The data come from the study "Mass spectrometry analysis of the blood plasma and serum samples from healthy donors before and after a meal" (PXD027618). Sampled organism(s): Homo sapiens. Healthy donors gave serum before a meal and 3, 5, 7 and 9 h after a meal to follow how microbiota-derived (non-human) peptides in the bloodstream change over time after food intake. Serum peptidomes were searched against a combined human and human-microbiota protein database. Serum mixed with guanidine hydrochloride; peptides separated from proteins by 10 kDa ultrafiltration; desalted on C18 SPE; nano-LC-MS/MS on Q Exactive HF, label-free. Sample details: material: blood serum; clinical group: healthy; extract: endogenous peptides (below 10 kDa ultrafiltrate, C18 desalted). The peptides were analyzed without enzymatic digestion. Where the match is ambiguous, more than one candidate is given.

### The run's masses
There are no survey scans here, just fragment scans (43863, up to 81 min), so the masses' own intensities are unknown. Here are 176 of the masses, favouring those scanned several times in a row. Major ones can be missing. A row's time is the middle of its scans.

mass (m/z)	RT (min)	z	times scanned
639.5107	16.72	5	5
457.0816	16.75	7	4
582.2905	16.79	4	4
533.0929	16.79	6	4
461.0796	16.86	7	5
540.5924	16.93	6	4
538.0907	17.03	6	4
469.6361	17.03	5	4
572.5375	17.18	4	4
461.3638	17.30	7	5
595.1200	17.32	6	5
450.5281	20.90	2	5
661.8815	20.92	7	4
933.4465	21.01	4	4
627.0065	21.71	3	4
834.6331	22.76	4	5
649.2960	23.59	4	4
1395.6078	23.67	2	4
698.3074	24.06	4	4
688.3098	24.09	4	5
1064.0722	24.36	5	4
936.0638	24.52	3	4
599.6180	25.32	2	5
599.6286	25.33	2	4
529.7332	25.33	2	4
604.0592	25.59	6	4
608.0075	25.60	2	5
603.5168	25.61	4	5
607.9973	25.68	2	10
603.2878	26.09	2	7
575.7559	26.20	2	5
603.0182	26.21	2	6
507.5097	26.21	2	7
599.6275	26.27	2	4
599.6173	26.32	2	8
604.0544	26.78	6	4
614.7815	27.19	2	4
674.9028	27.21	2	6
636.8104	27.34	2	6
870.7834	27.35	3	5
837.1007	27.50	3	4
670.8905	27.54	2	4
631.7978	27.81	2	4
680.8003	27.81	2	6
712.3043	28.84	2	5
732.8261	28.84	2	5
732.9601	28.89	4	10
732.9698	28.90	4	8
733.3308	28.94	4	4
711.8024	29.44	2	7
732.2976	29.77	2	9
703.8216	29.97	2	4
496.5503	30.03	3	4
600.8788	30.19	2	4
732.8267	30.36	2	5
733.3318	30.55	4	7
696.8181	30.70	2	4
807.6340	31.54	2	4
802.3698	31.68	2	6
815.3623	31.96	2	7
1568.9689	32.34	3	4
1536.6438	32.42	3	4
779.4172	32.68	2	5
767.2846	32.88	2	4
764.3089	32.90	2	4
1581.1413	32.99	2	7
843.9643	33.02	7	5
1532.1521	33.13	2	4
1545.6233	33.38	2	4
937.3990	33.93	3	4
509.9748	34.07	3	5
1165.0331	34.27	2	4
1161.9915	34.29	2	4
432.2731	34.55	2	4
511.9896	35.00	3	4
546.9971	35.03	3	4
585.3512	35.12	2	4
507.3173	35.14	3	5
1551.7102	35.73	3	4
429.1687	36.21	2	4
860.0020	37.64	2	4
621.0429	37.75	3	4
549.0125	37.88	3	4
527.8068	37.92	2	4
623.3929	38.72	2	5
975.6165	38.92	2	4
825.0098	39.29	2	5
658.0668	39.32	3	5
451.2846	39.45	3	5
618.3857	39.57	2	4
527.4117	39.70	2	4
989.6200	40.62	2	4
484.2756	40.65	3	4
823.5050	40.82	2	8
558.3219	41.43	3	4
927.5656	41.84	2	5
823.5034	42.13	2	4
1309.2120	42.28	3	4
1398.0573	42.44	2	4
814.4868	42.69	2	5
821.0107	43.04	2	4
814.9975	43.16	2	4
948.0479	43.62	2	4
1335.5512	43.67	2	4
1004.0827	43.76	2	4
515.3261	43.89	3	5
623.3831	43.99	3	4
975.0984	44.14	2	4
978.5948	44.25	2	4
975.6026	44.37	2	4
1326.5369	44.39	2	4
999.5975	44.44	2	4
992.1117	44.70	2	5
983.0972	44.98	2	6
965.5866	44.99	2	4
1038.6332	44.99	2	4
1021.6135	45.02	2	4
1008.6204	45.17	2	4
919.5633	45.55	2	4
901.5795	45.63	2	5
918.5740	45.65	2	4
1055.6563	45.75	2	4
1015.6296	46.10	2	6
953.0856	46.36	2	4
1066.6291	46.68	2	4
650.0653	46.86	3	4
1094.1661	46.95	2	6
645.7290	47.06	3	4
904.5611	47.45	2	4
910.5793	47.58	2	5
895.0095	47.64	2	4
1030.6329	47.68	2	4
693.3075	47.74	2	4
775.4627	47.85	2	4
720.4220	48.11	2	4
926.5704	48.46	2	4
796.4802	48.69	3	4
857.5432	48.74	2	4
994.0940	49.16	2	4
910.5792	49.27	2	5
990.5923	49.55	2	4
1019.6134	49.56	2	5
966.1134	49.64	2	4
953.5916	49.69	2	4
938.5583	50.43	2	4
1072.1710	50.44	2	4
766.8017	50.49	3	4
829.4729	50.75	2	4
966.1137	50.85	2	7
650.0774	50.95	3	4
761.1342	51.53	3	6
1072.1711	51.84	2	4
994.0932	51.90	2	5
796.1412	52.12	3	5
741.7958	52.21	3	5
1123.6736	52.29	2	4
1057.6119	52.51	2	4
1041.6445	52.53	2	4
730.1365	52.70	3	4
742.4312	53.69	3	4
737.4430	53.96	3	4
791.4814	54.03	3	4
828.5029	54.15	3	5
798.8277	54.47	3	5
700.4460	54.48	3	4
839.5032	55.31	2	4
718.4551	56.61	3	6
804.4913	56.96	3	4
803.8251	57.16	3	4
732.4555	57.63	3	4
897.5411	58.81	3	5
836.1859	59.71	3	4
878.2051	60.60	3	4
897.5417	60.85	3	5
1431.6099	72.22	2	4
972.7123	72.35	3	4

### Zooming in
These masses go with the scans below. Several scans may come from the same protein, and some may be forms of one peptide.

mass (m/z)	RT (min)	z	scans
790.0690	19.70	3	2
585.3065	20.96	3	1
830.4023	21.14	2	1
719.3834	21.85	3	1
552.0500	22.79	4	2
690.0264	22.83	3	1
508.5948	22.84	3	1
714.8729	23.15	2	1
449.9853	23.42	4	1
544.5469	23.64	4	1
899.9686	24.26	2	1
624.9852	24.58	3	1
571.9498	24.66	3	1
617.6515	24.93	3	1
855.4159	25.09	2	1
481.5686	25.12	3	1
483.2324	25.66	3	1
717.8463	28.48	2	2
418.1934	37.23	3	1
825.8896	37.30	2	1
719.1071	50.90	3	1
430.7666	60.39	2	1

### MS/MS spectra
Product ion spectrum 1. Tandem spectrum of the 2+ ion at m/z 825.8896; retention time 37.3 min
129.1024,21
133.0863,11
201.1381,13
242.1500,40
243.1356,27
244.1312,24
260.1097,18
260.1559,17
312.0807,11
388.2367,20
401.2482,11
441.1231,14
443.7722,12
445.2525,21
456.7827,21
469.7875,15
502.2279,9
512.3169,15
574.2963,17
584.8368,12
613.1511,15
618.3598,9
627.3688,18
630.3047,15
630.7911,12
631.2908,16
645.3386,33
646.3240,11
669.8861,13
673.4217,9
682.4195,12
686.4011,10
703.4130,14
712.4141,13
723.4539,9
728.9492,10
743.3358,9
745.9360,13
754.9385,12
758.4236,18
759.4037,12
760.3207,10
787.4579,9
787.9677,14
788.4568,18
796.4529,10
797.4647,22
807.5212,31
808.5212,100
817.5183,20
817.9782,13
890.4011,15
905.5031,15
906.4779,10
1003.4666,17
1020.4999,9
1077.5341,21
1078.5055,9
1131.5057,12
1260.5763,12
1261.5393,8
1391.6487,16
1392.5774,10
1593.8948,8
Potential peptides: {"KDEEKMEIQEMQL": 0.75, "KDEEKMELQEMQL": 0.25}
The sequence fits with Ile and with Leu.
From: Tropomyosin alpha-4 chain (TPM4, P67936) (or a close relative)
Ions assigned for the first candidate:
- y2-H2O, 242.1500
- y2-NH3, 243.1356
- b2, 244.1312
- b8, 1003.4666
- y2, 260.1559
- y10-NH3 2+, 631.2908
- b5, 630.3047
- b7, 890.4011
- b10 2+, 630.7911
- b10, 1260.5763
- y4-H2O, 502.2279
- b6-H2O, 743.3358

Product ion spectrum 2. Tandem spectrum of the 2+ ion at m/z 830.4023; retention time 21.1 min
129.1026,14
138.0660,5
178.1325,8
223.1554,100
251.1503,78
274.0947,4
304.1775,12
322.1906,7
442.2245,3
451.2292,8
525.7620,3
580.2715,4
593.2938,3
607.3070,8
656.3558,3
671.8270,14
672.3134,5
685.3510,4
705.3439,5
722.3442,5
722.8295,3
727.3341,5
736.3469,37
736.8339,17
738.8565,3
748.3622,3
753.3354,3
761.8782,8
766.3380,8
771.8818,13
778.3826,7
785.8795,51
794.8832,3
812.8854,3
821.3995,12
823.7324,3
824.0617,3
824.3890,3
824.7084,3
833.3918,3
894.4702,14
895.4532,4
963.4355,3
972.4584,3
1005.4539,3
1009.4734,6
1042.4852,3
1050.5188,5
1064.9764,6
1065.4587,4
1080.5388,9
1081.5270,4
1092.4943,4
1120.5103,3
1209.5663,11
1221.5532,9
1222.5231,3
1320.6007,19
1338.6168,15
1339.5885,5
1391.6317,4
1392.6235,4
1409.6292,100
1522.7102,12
Potential peptides: {"HIAEEADRKYEEVA": 0.99}
From: Tropomyosin alpha-4 chain (TPM4, P67936) (or a close relative)
Ions assigned:
- y12, 1409.6292
- a2, 223.1554
- b2, 251.1503
- b13 2+, 785.8795
- b12 2+, 736.3469
- y11-H2O, 1320.6007
- y11, 1338.6168
- y7, 894.4702
- b11 2+, 671.8270
- y13, 1522.7102
- precursor-H2O 2+, 821.3995
- b3-H2O, 304.1775
- y10, 1209.5663
- y9, 1080.5388
- b4, 451.2292
- b7, 766.3380
- y13 2+, 761.8782
- b10 2+, 607.3070
- b3, 322.1906
- b12-H2O 2+, 727.3341
- b9, 1050.5188
- y12 2+, 705.3439
- y12-H2O, 1391.6317
- y12-NH3, 1392.6235
- b5, 580.2715
- b9 2+, 525.7620

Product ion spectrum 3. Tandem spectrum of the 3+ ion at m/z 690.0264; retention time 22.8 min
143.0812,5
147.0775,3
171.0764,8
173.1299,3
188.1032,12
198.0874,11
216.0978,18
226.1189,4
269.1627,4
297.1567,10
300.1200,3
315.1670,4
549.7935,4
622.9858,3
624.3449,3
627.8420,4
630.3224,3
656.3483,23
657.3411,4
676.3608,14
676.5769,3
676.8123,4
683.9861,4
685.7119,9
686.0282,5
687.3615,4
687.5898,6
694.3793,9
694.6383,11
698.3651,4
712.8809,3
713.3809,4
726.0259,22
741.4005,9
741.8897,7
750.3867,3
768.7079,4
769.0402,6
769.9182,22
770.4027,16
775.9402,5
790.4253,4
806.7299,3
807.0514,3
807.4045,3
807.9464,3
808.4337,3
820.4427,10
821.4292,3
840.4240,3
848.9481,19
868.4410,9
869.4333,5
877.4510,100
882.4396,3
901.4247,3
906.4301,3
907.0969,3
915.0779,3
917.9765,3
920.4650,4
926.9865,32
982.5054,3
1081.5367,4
Potential peptides: {"NTVGGTGGIGGVGGTGGVGNRAPR": 0.90}
From: Multimerin-1 (MMRN1, Q13201)
Ions assigned:
- y21 2+, 877.4510
- y22 2+, 926.9865
- y15 2+, 656.3483
- y18 2+, 769.9182
- y20 2+, 848.9481
- b2, 216.0978
- a2, 188.1032
- b2-H2O, 198.0874
- y19 2+, 820.4427
- b3-H2O, 297.1567
- y17 2+, 741.4005
- y21-H2O 2+, 868.4410
- y14 2+, 627.8420
- y12-NH3, 1081.5367
- b3, 315.1670
- y16 2+ isotope, 713.3809
- y12 2+, 549.7935
- y16 2+, 712.8809
- y22-H2O 2+, 917.9765
- y20-NH3 2+, 840.4240

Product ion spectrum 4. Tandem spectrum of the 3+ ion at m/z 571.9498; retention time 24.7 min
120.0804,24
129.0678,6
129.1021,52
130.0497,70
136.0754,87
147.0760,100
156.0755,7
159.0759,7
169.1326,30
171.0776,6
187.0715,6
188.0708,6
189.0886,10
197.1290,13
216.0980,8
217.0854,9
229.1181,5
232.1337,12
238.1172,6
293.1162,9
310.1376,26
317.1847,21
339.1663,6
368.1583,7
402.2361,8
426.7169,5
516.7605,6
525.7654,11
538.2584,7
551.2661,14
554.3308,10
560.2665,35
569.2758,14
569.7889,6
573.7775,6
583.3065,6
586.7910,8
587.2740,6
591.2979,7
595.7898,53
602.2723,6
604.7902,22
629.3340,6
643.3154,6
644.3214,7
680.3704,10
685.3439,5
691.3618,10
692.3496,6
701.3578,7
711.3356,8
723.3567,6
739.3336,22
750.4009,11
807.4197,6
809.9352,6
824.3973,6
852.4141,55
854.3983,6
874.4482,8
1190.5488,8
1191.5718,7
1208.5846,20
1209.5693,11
Potential peptides: {"[Gln->pyro-Glu]-QQQPHHIPTSAPVYQ": 0.99}
From: LIM and SH3 domain protein 1 (LASP1, Q14847)
Ions assigned:
- y1, 147.0760
- imm(Y), 136.0754
- y1-NH3, 130.0497
- b7, 852.4141
- b11-H2O 2+, 595.7898
- y5-NH3, 560.2665
- internal PV-CO, 169.1326
- y2, 310.1376
- b6, 739.3336
- b11 2+, 604.7902
- b11, 1208.5846
- b10 2+, 569.2758
- internal PV, 197.1290
- b9 2+, 525.7654
- internal TS, 189.0886
- y2-NH3, 293.1162
- b11-H2O, 1190.5488
- a6, 711.3356
- b11-NH3, 1191.5718
- internal SA, 159.0759
- b12-H2O 2+, 644.3214
- b3, 368.1583
- y1-H2O, 129.0678
- b9-H2O 2+, 516.7605
- internal TS-H2O, 171.0776
- b5, 602.2723
- b7 2+, 426.7169

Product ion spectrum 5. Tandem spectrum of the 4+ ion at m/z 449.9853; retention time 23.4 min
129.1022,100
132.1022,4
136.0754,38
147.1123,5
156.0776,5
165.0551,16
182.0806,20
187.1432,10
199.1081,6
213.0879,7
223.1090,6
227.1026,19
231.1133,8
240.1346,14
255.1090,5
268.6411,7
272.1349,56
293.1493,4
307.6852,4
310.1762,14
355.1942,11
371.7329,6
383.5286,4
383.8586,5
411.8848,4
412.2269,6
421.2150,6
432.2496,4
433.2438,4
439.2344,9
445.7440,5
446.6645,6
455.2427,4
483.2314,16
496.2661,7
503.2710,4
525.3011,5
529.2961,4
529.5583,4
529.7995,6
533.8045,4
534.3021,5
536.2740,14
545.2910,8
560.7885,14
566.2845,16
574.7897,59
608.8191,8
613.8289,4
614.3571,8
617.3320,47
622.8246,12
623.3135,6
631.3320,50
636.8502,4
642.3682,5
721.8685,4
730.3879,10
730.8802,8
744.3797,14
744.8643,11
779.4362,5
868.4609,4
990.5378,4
Potential peptides: {"RDPNHFRPAGLPEKY": 0.90}
From: Serum amyloid A-2 protein (SAA2, P0DJI9)
Ions assigned:
- b10 2+, 574.7897
- b2, 272.1349
- b11 2+, 631.3320
- imm(Y), 136.0754
- y1, 182.0806
- internal PE, 227.1026
- b4, 483.2314
- y2, 310.1762
- b13 2+, 744.3797
- y4, 536.2740
- b11-NH3 2+, 622.8246
- internal DP, 213.0879
- y4 2+, 268.6411
- internal PE-CO, 199.1081
- b2-NH3, 255.1090
- y2-NH3, 293.1493
- b10 3+, 383.5286

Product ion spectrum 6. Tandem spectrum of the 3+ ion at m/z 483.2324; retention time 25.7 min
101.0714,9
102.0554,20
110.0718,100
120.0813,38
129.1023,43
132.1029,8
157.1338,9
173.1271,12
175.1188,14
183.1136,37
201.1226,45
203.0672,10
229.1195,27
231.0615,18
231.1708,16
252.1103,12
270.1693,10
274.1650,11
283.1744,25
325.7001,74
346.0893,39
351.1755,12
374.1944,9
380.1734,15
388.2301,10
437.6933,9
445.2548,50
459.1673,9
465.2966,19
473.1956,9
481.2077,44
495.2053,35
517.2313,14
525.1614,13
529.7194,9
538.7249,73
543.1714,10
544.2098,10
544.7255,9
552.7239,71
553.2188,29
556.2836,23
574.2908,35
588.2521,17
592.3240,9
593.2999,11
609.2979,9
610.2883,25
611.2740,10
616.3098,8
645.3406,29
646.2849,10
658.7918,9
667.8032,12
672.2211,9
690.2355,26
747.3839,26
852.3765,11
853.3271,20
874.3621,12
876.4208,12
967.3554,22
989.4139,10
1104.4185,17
Potential peptides: {"LDDDLEHQGGHVL": 0.99}
From: Kininogen-1 (KNG1, P01042)
Ions assigned:
- imm(H), 110.0718
- a2, 201.1226
- internal DDD, 346.0893
- b2, 229.1195
- y7, 747.3839
- y11 2+, 610.2883
- imm(E), 102.0554
- y2, 231.1708
- y12 2+, 667.8032
- internal GGH, 252.1103
- internal GGHV, 351.1755
- y8, 876.4208
- y6-NH3, 593.2999
- b4, 459.1673
- y7 2+, 374.1944
- imm(Q), 101.0714
- b12 2+, 658.7918
- y1, 132.1029

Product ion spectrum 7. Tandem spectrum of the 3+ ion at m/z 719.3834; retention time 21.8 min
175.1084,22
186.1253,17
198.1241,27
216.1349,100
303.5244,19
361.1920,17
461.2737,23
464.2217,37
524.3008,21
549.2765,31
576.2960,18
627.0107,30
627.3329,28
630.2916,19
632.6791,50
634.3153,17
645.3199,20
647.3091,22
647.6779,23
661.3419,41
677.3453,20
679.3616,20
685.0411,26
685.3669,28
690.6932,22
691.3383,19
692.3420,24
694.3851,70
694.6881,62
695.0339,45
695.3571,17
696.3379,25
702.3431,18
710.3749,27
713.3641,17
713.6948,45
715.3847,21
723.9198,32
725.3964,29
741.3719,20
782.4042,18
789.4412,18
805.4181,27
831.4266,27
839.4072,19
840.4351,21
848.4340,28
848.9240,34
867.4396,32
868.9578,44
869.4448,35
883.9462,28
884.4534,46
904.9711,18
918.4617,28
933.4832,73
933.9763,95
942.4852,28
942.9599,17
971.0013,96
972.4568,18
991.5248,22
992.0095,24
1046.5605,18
Potential peptides: {"SKGFGGKYGIDKDKVDKSAVG": 0.90}
From: Src substrate cortactin (CTTN, Q14247)
Ions assigned:
- b2, 216.1349
- y19 2+, 971.0013
- y18-NH3 2+, 933.9763
- y18-H2O 2+, 933.4832
- precursor-NH3 3+, 713.6948
- y17 2+, 868.9578
- b16 2+, 848.4340
- y18 2+, 942.4852
- b2-H2O, 198.1241
- y5, 461.2737
- b19 2+, 991.5248
- y2, 175.1084
- y16 2+, 840.4351
- b13 2+, 677.3453
- y6, 576.2960
- b15-NH3 2+, 782.4042

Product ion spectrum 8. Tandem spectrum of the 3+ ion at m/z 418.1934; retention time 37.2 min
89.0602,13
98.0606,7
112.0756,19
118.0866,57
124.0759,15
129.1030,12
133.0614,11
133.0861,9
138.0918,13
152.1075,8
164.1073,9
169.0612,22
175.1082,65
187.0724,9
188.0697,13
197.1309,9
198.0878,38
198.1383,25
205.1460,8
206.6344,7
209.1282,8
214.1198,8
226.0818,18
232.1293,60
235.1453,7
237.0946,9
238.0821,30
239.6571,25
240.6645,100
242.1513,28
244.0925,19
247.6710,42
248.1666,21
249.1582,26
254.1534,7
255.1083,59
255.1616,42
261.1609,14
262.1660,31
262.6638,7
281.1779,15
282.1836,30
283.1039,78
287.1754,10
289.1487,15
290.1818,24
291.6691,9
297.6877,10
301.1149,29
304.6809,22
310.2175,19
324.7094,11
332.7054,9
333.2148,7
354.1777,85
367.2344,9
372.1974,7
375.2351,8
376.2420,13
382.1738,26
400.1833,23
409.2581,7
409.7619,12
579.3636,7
Potential peptides: {"NADVQSKM[Oxidation]MVN": 0.35, "VGGVQCQTM[Oxidation]TVN": 0.05}
More than one sequence is compatible with the scan.
Ions assigned for the first candidate:
- b3-H2O, 283.1039
- y2, 232.1293
- b3, 301.1149
- b4-H2O, 382.1738
- b4, 400.1833
- b2-NH3, 169.0612
- y1, 133.0614
- y2-H2O, 214.1198

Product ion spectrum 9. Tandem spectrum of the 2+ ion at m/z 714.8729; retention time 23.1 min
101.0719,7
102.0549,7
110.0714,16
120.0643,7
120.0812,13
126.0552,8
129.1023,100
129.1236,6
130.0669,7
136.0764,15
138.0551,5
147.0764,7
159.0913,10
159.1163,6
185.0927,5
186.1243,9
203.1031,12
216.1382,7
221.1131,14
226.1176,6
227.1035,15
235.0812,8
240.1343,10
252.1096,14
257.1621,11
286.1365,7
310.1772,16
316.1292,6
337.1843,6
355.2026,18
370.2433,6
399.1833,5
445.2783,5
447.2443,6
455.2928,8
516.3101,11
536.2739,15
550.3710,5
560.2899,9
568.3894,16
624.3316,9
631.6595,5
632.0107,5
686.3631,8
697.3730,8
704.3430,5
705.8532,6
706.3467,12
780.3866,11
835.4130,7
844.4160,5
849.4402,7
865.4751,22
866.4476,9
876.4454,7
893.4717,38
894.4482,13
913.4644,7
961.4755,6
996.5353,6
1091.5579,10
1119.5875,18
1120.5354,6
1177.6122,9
Relative to scan 5, the neutral mass is about 368.18 Da lighter. Shared peaks include that scan's y2 and y4. Moved by the same mass, divided by the ion's charge: that scan's b11 2+ to 447.2443 (b8 2+ here), b13 2+ to 560.2899 (b10 2+ here).
Potential peptides: {"NHFRPAGLPEKY": 0.99}
From: Serum amyloid A-2 protein (SAA2, P0DJI9) (or a close relative)
Ions assigned:
- b8, 893.4717
- b10, 1119.5875
- imm(H), 110.0714
- y2, 310.1772
- imm(Y), 136.0764
- y4, 536.2739
- b2, 252.1096
- imm(F), 120.0812
- precursor-NH3 2+, 706.3467
- b7, 780.3866
- b10 2+, 560.2899
- b11 2+, 624.3316
- b2-NH3, 235.0812
- b8-NH3, 876.4454
- imm(E), 102.0549
- b8 2+, 447.2443
- internal PAG, 226.1176
- b3, 399.1833

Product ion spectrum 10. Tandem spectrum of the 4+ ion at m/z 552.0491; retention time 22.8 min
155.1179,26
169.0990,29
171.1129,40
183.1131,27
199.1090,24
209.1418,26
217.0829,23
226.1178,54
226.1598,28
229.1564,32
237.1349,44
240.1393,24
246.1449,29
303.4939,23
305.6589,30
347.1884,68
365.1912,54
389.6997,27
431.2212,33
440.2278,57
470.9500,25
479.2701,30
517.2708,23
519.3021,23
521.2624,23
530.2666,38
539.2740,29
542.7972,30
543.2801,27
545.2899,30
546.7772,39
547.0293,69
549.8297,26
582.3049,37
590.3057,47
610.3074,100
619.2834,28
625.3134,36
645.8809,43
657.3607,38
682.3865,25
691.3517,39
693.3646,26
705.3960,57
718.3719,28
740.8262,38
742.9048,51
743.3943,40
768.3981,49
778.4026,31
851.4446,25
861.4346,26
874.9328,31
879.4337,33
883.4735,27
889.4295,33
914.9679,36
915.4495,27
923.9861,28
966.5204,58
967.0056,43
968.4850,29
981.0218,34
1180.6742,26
Potential peptides: {"TRHSQPATPTPLQSRTSIVQ": 0.90}
From: PDZ and LIM domain protein 7 (PDLIM7, Q9NR12)
Ions assigned:
- b5, 610.3074
- y13-H2O 2+, 705.3960
- b8 2+, 440.2278
- b10-H2O 2+, 530.2666
- b17-H2O 2+, 914.9679
- b8, 879.4337
- b8-H2O 2+, 431.2212
- b7, 778.4026
- b5 2+, 305.6589
- y2, 246.1449
- b10 2+, 539.2740
- b17 2+, 923.9861
- b17-NH3 2+, 915.4495
- b7 2+, 389.6997
- b8-H2O, 861.4346
- a8, 851.4446

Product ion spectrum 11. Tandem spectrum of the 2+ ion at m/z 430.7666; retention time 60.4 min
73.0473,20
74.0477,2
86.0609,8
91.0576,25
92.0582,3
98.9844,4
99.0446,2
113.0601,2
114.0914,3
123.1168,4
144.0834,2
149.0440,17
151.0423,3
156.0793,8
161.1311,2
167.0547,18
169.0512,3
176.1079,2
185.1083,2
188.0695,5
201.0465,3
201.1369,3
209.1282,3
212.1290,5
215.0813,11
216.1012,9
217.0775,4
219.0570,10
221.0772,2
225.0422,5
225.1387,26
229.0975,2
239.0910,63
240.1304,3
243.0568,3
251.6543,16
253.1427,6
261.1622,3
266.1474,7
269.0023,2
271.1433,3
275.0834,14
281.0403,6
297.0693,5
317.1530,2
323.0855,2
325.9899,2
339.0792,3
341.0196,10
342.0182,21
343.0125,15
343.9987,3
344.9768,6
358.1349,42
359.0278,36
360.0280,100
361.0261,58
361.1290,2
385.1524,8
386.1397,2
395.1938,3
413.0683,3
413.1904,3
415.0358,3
Potential peptides: unassigned

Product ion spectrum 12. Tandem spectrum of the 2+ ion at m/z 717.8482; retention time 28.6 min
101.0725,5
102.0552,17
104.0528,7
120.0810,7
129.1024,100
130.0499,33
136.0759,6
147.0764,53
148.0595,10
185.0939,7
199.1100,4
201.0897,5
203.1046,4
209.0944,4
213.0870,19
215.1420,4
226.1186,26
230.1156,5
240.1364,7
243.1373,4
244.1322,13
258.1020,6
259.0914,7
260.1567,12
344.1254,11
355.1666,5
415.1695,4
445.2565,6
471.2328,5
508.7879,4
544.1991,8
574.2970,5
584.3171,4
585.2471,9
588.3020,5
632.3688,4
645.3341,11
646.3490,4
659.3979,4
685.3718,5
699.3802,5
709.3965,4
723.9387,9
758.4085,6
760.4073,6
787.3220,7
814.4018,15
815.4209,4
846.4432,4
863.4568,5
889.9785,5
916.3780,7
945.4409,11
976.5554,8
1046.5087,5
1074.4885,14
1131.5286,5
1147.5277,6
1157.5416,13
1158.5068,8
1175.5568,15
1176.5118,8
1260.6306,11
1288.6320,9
Potential peptides: {"AENRLTEMETLQ": 0.99}
From: Myosin-9 (MYH9, P35579)
Ions assigned:
- y1, 147.0764
- y1-NH3, 130.0499
- imm(E), 102.0552
- b10, 1175.5568
- b7, 814.4018
- b9, 1074.4885
- b10-H2O, 1157.5416
- y2, 260.1567
- a11, 1260.6306
- b8, 945.4409
- b11, 1288.6320
- b10-NH3, 1158.5068
- imm(M), 104.0528
- b2, 201.0897
- b6, 685.3718
- imm(Q), 101.0725
- b4, 471.2328
- y2-NH3, 243.1373
- b5, 584.3171

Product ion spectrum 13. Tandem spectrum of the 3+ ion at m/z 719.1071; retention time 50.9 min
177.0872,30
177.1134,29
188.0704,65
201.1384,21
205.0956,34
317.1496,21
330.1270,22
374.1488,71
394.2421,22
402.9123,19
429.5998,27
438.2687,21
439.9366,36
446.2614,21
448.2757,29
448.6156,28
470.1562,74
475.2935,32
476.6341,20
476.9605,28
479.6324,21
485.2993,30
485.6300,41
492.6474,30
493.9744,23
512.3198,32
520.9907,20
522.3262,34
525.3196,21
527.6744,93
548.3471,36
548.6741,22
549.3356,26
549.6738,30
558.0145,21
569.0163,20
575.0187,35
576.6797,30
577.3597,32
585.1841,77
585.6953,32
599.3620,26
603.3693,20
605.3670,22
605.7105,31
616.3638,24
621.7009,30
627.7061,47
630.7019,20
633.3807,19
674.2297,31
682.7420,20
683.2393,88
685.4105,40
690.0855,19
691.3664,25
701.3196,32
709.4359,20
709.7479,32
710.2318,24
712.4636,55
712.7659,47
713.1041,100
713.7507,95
Potential peptides: not identified

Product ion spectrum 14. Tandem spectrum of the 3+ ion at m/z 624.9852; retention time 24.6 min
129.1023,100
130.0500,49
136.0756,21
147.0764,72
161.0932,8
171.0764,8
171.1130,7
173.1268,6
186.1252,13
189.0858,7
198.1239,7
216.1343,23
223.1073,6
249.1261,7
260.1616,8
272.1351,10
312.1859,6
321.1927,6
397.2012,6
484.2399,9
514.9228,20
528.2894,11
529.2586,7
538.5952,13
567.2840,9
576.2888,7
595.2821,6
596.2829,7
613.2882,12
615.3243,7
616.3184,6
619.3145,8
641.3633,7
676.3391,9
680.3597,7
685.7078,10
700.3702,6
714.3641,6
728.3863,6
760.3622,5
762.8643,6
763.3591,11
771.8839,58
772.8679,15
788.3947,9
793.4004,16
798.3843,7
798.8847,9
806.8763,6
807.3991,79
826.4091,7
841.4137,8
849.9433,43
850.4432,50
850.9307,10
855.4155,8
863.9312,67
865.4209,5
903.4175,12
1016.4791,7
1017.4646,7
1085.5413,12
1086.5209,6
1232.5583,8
Potential peptides: {"RDQKLSELDDRADALQ": 0.99}
From: Vesicle-associated membrane protein 1 (VAMP1, P23763) (or a close relative)
Ions assigned:
- b14 2+, 807.3991
- y1, 147.0764
- b15 2+, 863.9312
- b13 2+, 771.8839
- y1-NH3, 130.0500
- b9, 1085.5413
- y8, 903.4175
- b4, 528.2894
- b13-NH3 2+, 763.3591
- b2, 272.1351
- y7, 788.3947
- b14-NH3 2+, 798.8847
- y11, 1232.5583
- b15-NH3 2+, 855.4155
- precursor-NH3 3+, 619.3145
- y2, 260.1616
- b5, 641.3633
- b14-H2O 2+, 798.3843
- b5-H2O 2+, 312.1859
- b5 2+, 321.1927
- b12 2+, 714.3641
- b13-H2O 2+, 762.8643
- y13-H2O 2+, 728.3863

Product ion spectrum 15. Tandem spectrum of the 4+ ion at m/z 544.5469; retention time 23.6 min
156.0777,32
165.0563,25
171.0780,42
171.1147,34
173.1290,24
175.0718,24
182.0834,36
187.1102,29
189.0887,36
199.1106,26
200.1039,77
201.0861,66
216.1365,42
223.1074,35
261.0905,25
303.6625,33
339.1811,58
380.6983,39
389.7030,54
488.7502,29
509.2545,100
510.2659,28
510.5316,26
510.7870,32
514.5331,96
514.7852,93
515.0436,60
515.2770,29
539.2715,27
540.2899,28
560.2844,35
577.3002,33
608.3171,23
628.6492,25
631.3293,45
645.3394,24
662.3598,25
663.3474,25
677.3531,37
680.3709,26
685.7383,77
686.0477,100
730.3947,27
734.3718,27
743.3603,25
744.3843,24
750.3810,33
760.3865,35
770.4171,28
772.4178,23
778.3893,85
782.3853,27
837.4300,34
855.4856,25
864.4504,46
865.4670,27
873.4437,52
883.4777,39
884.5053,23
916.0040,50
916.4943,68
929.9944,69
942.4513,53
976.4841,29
Potential peptides: {"RHSQPATPTPLQSRTSIVQA": 0.90}
From: PDZ and LIM domain protein 7 (PDLIM7, Q9NR12)
Ions assigned:
- b4, 509.2545
- b7, 778.3893
- y2-H2O, 200.1039
- b17 2+, 929.9944
- y2-NH3, 201.0861
- b6 2+, 339.1811
- b7 2+, 389.7030
- b16 2+, 873.4437
- b16-H2O 2+, 864.4504
- b7-H2O 2+, 380.6983
- b6, 677.3531
- b7-H2O, 760.3865
- b5 2+, 303.6625
- b9, 976.4841
- b9 2+, 488.7502
- b14-H2O 2+, 770.4171
- precursor-NH3 4+, 540.2899

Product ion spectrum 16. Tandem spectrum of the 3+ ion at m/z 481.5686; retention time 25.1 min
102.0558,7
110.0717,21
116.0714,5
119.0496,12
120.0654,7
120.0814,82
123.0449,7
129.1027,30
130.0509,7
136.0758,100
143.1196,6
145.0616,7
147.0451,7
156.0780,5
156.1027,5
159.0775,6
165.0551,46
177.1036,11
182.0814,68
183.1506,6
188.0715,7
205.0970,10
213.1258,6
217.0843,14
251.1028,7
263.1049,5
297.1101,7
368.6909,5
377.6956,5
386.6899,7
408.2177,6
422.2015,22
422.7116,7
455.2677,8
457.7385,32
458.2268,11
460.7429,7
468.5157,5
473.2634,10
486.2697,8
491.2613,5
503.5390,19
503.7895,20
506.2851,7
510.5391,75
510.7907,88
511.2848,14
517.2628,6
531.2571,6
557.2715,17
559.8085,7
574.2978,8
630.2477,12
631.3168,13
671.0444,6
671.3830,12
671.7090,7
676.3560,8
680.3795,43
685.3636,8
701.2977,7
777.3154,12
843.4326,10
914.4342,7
Potential peptides: {"ADRVDKSAVGFDY": 0.90}
From: Src substrate cortactin (CTTN, Q14247)
Ions assigned:
- imm(Y), 136.0758
- imm(F), 120.0814
- y1, 182.0814
- b5, 557.2715
- b12 2+, 631.3168
- b8, 843.4326
- b6, 685.3636
- y2, 297.1101
- a2, 159.0775
- b10-H2O 2+, 491.2613
- b7-H2O 2+, 377.6956

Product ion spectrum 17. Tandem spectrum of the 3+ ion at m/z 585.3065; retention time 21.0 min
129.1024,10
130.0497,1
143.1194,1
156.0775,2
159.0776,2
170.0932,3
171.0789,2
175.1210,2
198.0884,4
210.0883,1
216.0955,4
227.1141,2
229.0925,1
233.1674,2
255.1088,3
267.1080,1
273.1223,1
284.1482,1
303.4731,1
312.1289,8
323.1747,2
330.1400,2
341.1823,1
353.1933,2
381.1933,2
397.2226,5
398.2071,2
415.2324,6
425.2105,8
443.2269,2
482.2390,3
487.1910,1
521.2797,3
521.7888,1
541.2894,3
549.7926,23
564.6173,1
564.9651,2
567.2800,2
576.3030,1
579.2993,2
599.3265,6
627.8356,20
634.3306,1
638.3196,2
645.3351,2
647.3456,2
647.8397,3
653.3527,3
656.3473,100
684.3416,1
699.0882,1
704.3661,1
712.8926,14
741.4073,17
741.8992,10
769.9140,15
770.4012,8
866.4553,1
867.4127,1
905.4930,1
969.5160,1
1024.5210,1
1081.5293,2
Relative to scan 3, the neutral mass is about 314.16 Da lighter. The peaks in common include scan 3's y12 2+, y14 2+, y16 2+, y17 2+ and y18 2+.
Potential peptides: {"GGTGGIGGVGGTGGVGNRAPR": 0.90}
From: Multimerin-1 (MMRN1, Q13201)
Ions assigned:
- b9, 656.3473
- y12 2+, 549.7926
- y14 2+, 627.8356
- y17 2+, 741.4073
- y18 2+, 769.9140
- y16 2+, 712.8926
- b5-H2O, 312.1289
- b6-H2O, 425.2105
- y13 2+, 599.3265
- a6, 415.2324
- b3, 216.0955
- b3-H2O, 198.0884
- b4-H2O, 255.1088
- y15-NH3 2+, 647.8397
- y11 2+, 521.2797
- y6-NH3, 653.3527
- b7-H2O, 482.2390
- b5, 330.1400
- y15-H2O 2+, 647.3456
- b6, 443.2269
- precursor-H2O 3+, 579.2993
- internal GT, 159.0776
- y12-NH3, 1081.5293
- y1, 175.1210
- b9-H2O, 638.3196
- y9-NH3, 866.4553
- b4, 273.1223
- y16-NH3 2+, 704.3661
- y11-NH3, 1024.5210

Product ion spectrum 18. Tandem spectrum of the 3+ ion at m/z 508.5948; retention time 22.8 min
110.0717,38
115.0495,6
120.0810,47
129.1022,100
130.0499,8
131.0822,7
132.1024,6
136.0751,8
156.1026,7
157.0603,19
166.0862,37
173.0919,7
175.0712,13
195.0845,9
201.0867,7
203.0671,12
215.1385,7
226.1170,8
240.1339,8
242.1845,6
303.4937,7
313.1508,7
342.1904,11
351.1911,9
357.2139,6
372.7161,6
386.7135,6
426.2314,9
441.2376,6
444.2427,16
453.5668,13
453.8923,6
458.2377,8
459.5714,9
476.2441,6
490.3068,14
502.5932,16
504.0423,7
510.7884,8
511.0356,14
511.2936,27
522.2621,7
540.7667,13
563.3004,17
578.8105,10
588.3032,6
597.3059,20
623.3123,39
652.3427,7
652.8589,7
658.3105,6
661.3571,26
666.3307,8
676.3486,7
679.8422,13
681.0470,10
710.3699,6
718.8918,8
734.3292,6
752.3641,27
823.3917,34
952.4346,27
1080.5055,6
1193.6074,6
Potential peptides: {"SDKLKEAETRAEF": 0.99}
From: Tropomyosin alpha-4 chain (TPM4, P67936) (or a close relative)
Ions assigned:
- imm(F), 120.0810
- y5, 623.3123
- y1, 166.0862
- y7, 823.3917
- y6, 752.3641
- y8, 952.4346
- y11 2+, 661.3571
- y10 2+, 597.3059
- precursor-H2O 3+, 502.5932
- b4, 444.2427
- a2, 175.0712
- b12 2+, 679.8422
- y9 2+, 540.7667
- b2, 203.0671
- b6-H2O 2+, 342.1904
- b6 2+, 351.1911
- b4-H2O, 426.2314
- internal AETR, 458.2377
- internal EA, 201.0867
- internal EA-CO, 173.0919
- b3-H2O, 313.1508
- y4, 522.2621
- y11-H2O 2+, 652.3427
- y10, 1193.6074
- y12-NH3 2+, 710.3699
- internal KL, 242.1845
- y11 3+, 441.2376
- internal DKL, 357.2139
- b7 2+, 386.7135
- y10-H2O 2+, 588.3032

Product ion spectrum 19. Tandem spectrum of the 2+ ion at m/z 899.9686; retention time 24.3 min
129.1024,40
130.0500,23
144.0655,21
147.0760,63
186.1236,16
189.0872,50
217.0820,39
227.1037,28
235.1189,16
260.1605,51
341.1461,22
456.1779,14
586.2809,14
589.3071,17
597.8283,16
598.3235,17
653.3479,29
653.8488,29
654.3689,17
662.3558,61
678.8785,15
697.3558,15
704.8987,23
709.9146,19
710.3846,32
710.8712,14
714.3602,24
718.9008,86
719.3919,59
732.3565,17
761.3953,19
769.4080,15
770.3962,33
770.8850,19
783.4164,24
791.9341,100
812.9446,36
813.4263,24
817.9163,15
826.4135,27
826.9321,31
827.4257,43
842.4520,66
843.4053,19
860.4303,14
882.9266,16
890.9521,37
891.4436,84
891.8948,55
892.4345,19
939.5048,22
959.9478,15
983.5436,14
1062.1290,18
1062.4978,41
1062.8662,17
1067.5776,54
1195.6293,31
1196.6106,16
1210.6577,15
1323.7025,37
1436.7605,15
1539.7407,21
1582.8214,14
Potential peptides: {"DTPENLRLKQQSELQ": 0.99}
From: LIM and SH3 domain protein 1 (LASP1, Q14847)
Ions assigned:
- y13 2+, 791.9341
- precursor-NH3 2+, 891.4436
- y14 2+, 842.4520
- y1, 147.0760
- b11 2+, 662.3558
- b9, 1067.5776
- y2, 260.1605
- a2, 189.0872
- b2, 217.0820
- b11, 1323.7025
- precursor-H2O 2+, 890.9521
- b13 2+, 770.3962
- b14 2+, 826.9321
- b10, 1195.6293
- b11-NH3 2+, 653.8488
- b11-H2O 2+, 653.3479
- internal PE, 227.1037
- b7, 826.4135
- y13-NH3 2+, 783.4164
- y1-NH3, 130.0500
- b8, 939.5048
- internal PEN, 341.1461
- b13-H2O 2+, 761.3953
- y7-NH3, 843.4053
- y6, 732.3565
- b10 2+, 598.3235
- b14-H2O 2+, 817.9163
- y11 2+, 678.8785
- b12-NH3 2+, 697.3558
- y5-H2O, 586.2809
- y7, 860.4303

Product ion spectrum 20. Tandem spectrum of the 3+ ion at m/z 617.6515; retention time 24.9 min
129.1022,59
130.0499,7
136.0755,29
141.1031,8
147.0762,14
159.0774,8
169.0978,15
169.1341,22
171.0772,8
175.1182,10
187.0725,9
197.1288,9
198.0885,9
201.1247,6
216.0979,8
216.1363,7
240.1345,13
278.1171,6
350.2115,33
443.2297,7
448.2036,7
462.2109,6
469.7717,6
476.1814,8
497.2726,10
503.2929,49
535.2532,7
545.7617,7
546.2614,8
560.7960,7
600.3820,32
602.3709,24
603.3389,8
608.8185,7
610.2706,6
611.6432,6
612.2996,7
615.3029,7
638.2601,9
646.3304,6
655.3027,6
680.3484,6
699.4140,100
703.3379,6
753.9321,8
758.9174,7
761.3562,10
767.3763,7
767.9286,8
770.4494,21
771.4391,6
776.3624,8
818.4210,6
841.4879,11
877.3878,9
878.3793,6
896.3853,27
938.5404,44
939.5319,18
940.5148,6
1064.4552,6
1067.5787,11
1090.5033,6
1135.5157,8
Potential peptides: {"QSYGGYKEPAAPVSIQR": 0.99}
From: LIM and SH3 domain protein 1 (LASP1, Q14847)
Ions assigned:
- y6, 699.4140
- y4, 503.2929
- y9, 938.5404
- y6 2+, 350.2115
- imm(Y), 136.0755
- b8-NH3, 896.3853
- y5, 602.3709
- internal PV-CO, 169.1341
- y7, 770.4494
- internal PA, 169.0978
- internal PAA, 240.1345
- y8, 841.4879
- y10, 1067.5787
- y1, 175.1182
- b2-H2O, 198.0885
- b6-H2O, 638.2601
- internal PV, 197.1288
- b5-NH3, 476.1814
- internal PA-CO, 141.1031
- b2, 216.0979
- b11-NH3, 1135.5157
- b8-H2O 2+, 448.2036
- b10-NH3, 1064.4552
- precursor-H2O 3+, 611.6432
- y15 2+, 818.4210
- y9 2+, 469.7717
- internal SI, 201.1247

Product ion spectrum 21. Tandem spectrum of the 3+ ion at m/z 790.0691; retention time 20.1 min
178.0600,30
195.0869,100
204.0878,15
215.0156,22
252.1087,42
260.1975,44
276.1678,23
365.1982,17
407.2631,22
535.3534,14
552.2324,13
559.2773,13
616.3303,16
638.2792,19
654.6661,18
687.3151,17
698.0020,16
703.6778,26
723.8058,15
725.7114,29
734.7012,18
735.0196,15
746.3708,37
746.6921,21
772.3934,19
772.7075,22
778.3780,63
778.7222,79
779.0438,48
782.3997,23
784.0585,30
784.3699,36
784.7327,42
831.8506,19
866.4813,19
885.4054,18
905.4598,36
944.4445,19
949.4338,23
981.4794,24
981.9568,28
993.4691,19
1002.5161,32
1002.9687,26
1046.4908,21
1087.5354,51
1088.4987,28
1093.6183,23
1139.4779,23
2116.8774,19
Potential peptides: {"GHGLGHGHEQQHGLGHGHKFKL": 0.90}
From: Kininogen-1 (KNG1, P01042)
Ions assigned:
- b2, 195.0869
- y2, 260.1975
- b3, 252.1087
- y16 2+, 905.4598
- y18 2+, 1002.5161
- precursor-H2O 3+, 784.0585
- b19 2+, 981.4794
- y10, 1093.6183
- y3, 407.2631
- b20-NH3 2+, 1046.4908
- b12 2+, 638.2792
- b4, 365.1982
- y4, 535.3534
- b6, 559.2773

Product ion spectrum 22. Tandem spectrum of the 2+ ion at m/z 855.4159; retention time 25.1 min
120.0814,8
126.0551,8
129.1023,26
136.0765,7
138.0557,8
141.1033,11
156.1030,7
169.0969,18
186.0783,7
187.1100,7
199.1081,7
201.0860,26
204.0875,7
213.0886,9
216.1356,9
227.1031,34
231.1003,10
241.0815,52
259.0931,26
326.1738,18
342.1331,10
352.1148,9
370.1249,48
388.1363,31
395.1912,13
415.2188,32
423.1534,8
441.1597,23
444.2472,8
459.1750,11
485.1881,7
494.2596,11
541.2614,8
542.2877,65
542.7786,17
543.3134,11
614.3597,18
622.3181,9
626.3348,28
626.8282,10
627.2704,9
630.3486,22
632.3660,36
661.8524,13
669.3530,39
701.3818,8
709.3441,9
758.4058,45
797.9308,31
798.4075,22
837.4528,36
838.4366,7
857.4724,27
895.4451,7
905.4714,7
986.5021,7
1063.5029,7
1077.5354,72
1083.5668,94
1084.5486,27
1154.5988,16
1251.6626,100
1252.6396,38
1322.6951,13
Potential peptides: {"EEEAPAPEVGASKPEGI": 0.99}
From: Vitronectin (VTN, P04004)
Ions assigned:
- y13, 1251.6626
- y11, 1083.5668
- y11 2+, 542.2877
- b2-H2O, 241.0815
- b3-H2O, 370.1249
- y8, 758.4058
- internal PE, 227.1031
- y4, 415.2188
- b3, 388.1363
- y13 2+, 626.3348
- y9, 857.4724
- b2, 259.0931
- internal EA, 201.0860
- b4-H2O, 441.1597
- y6, 630.3486
- internal AP, 169.0969
- internal PEV, 326.1738
- y12, 1154.5988
- internal PAPE, 395.1912
- y14 2+, 661.8524
- y14, 1322.6951
- internal AP-CO, 141.1033
- y5, 543.3134
- b4, 459.1750
- internal PAPEV, 494.2596
- a2, 231.1003
- b6, 627.2704
- internal SK, 216.1356
- internal PEVGAS, 541.2614
- y7, 701.3818
- internal PE-CO, 199.1081
- y10, 986.5021

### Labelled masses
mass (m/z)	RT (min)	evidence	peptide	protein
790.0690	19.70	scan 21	GHGLGHGHEQQHGLGHGHKFKL	KNG1
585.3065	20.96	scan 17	GGTGGIGGVGGTGGVGNRAPR	MMRN1
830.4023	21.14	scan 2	HIAEEADRKYEEVA	TPM4 (or a close relative)
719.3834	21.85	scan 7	SKGFGGKYGIDKDKVDKSAVG	CTTN
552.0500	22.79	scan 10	TRHSQPATPTPLQSRTSIVQ	PDLIM7
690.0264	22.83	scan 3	NTVGGTGGIGGVGGTGGVGNRAPR	MMRN1
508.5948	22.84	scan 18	SDKLKEAETRAEF	TPM4 (or a close relative)
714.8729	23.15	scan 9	NHFRPAGLPEKY	SAA2 (or a close relative)
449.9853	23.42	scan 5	RDPNHFRPAGLPEKY	SAA2
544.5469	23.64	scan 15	RHSQPATPTPLQSRTSIVQA	PDLIM7
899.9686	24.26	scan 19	DTPENLRLKQQSELQ	LASP1
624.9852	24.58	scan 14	RDQKLSELDDRADALQ	VAMP1 (or a close relative)
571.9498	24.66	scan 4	[Gln->pyro-Glu]-QQQPHHIPTSAPVYQ	LASP1
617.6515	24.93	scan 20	QSYGGYKEPAAPVSIQR	LASP1
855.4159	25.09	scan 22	EEEAPAPEVGASKPEGI	VTN
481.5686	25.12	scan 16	ADRVDKSAVGFDY	CTTN
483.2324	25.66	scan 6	LDDDLEHQGGHVL	KNG1
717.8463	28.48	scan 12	AENRLTEMETLQ	MYH9
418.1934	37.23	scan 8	NADVQSKM[Oxidation]MVN (only a guess)	-
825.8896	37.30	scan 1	KDEEKMEIQEMQL (I or L uncertain)	TPM4 (or a close relative)
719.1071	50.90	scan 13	unknown	-
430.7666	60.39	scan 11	unknown	-

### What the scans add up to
- Scans 1, 2 and 18: 3 peptides of Tropomyosin alpha-4 chain (TPM4, P67936). These scans cover residues 100-112, 117-130 and 193-205 of its 248 residues. Each could also come from a close relative.
- Scans 3 and 17: 2 peptides of Multimerin-1 (MMRN1, Q13201). These scans cover residues 157-180 of its 1228 residues.
- Scans 4, 19 and 20: 3 peptides of LIM and SH3 domain protein 1 (LASP1, Q14847). These scans cover residues 67-81, 158-172 and 181-197 of its 261 residues.
- Scans 5 and 9: 2 peptides of Serum amyloid A-2 protein (SAA2, P0DJI9). These scans cover residues 108-122 of its 122 residues. 1 of the peptides could also come from a close relative.
- Scans 6 and 21: 2 peptides of Kininogen-1 (KNG1, P01042). These scans cover residues 458-491 of its 644 residues.
- Scans 7 and 16: 2 peptides of Src substrate cortactin (CTTN, Q14247). These scans cover residues 166-178 and 192-212 of its 550 residues.
- Scans 10 and 15: 2 peptides of PDZ and LIM domain protein 7 (PDLIM7, Q9NR12). These scans cover residues 244-264 of its 457 residues.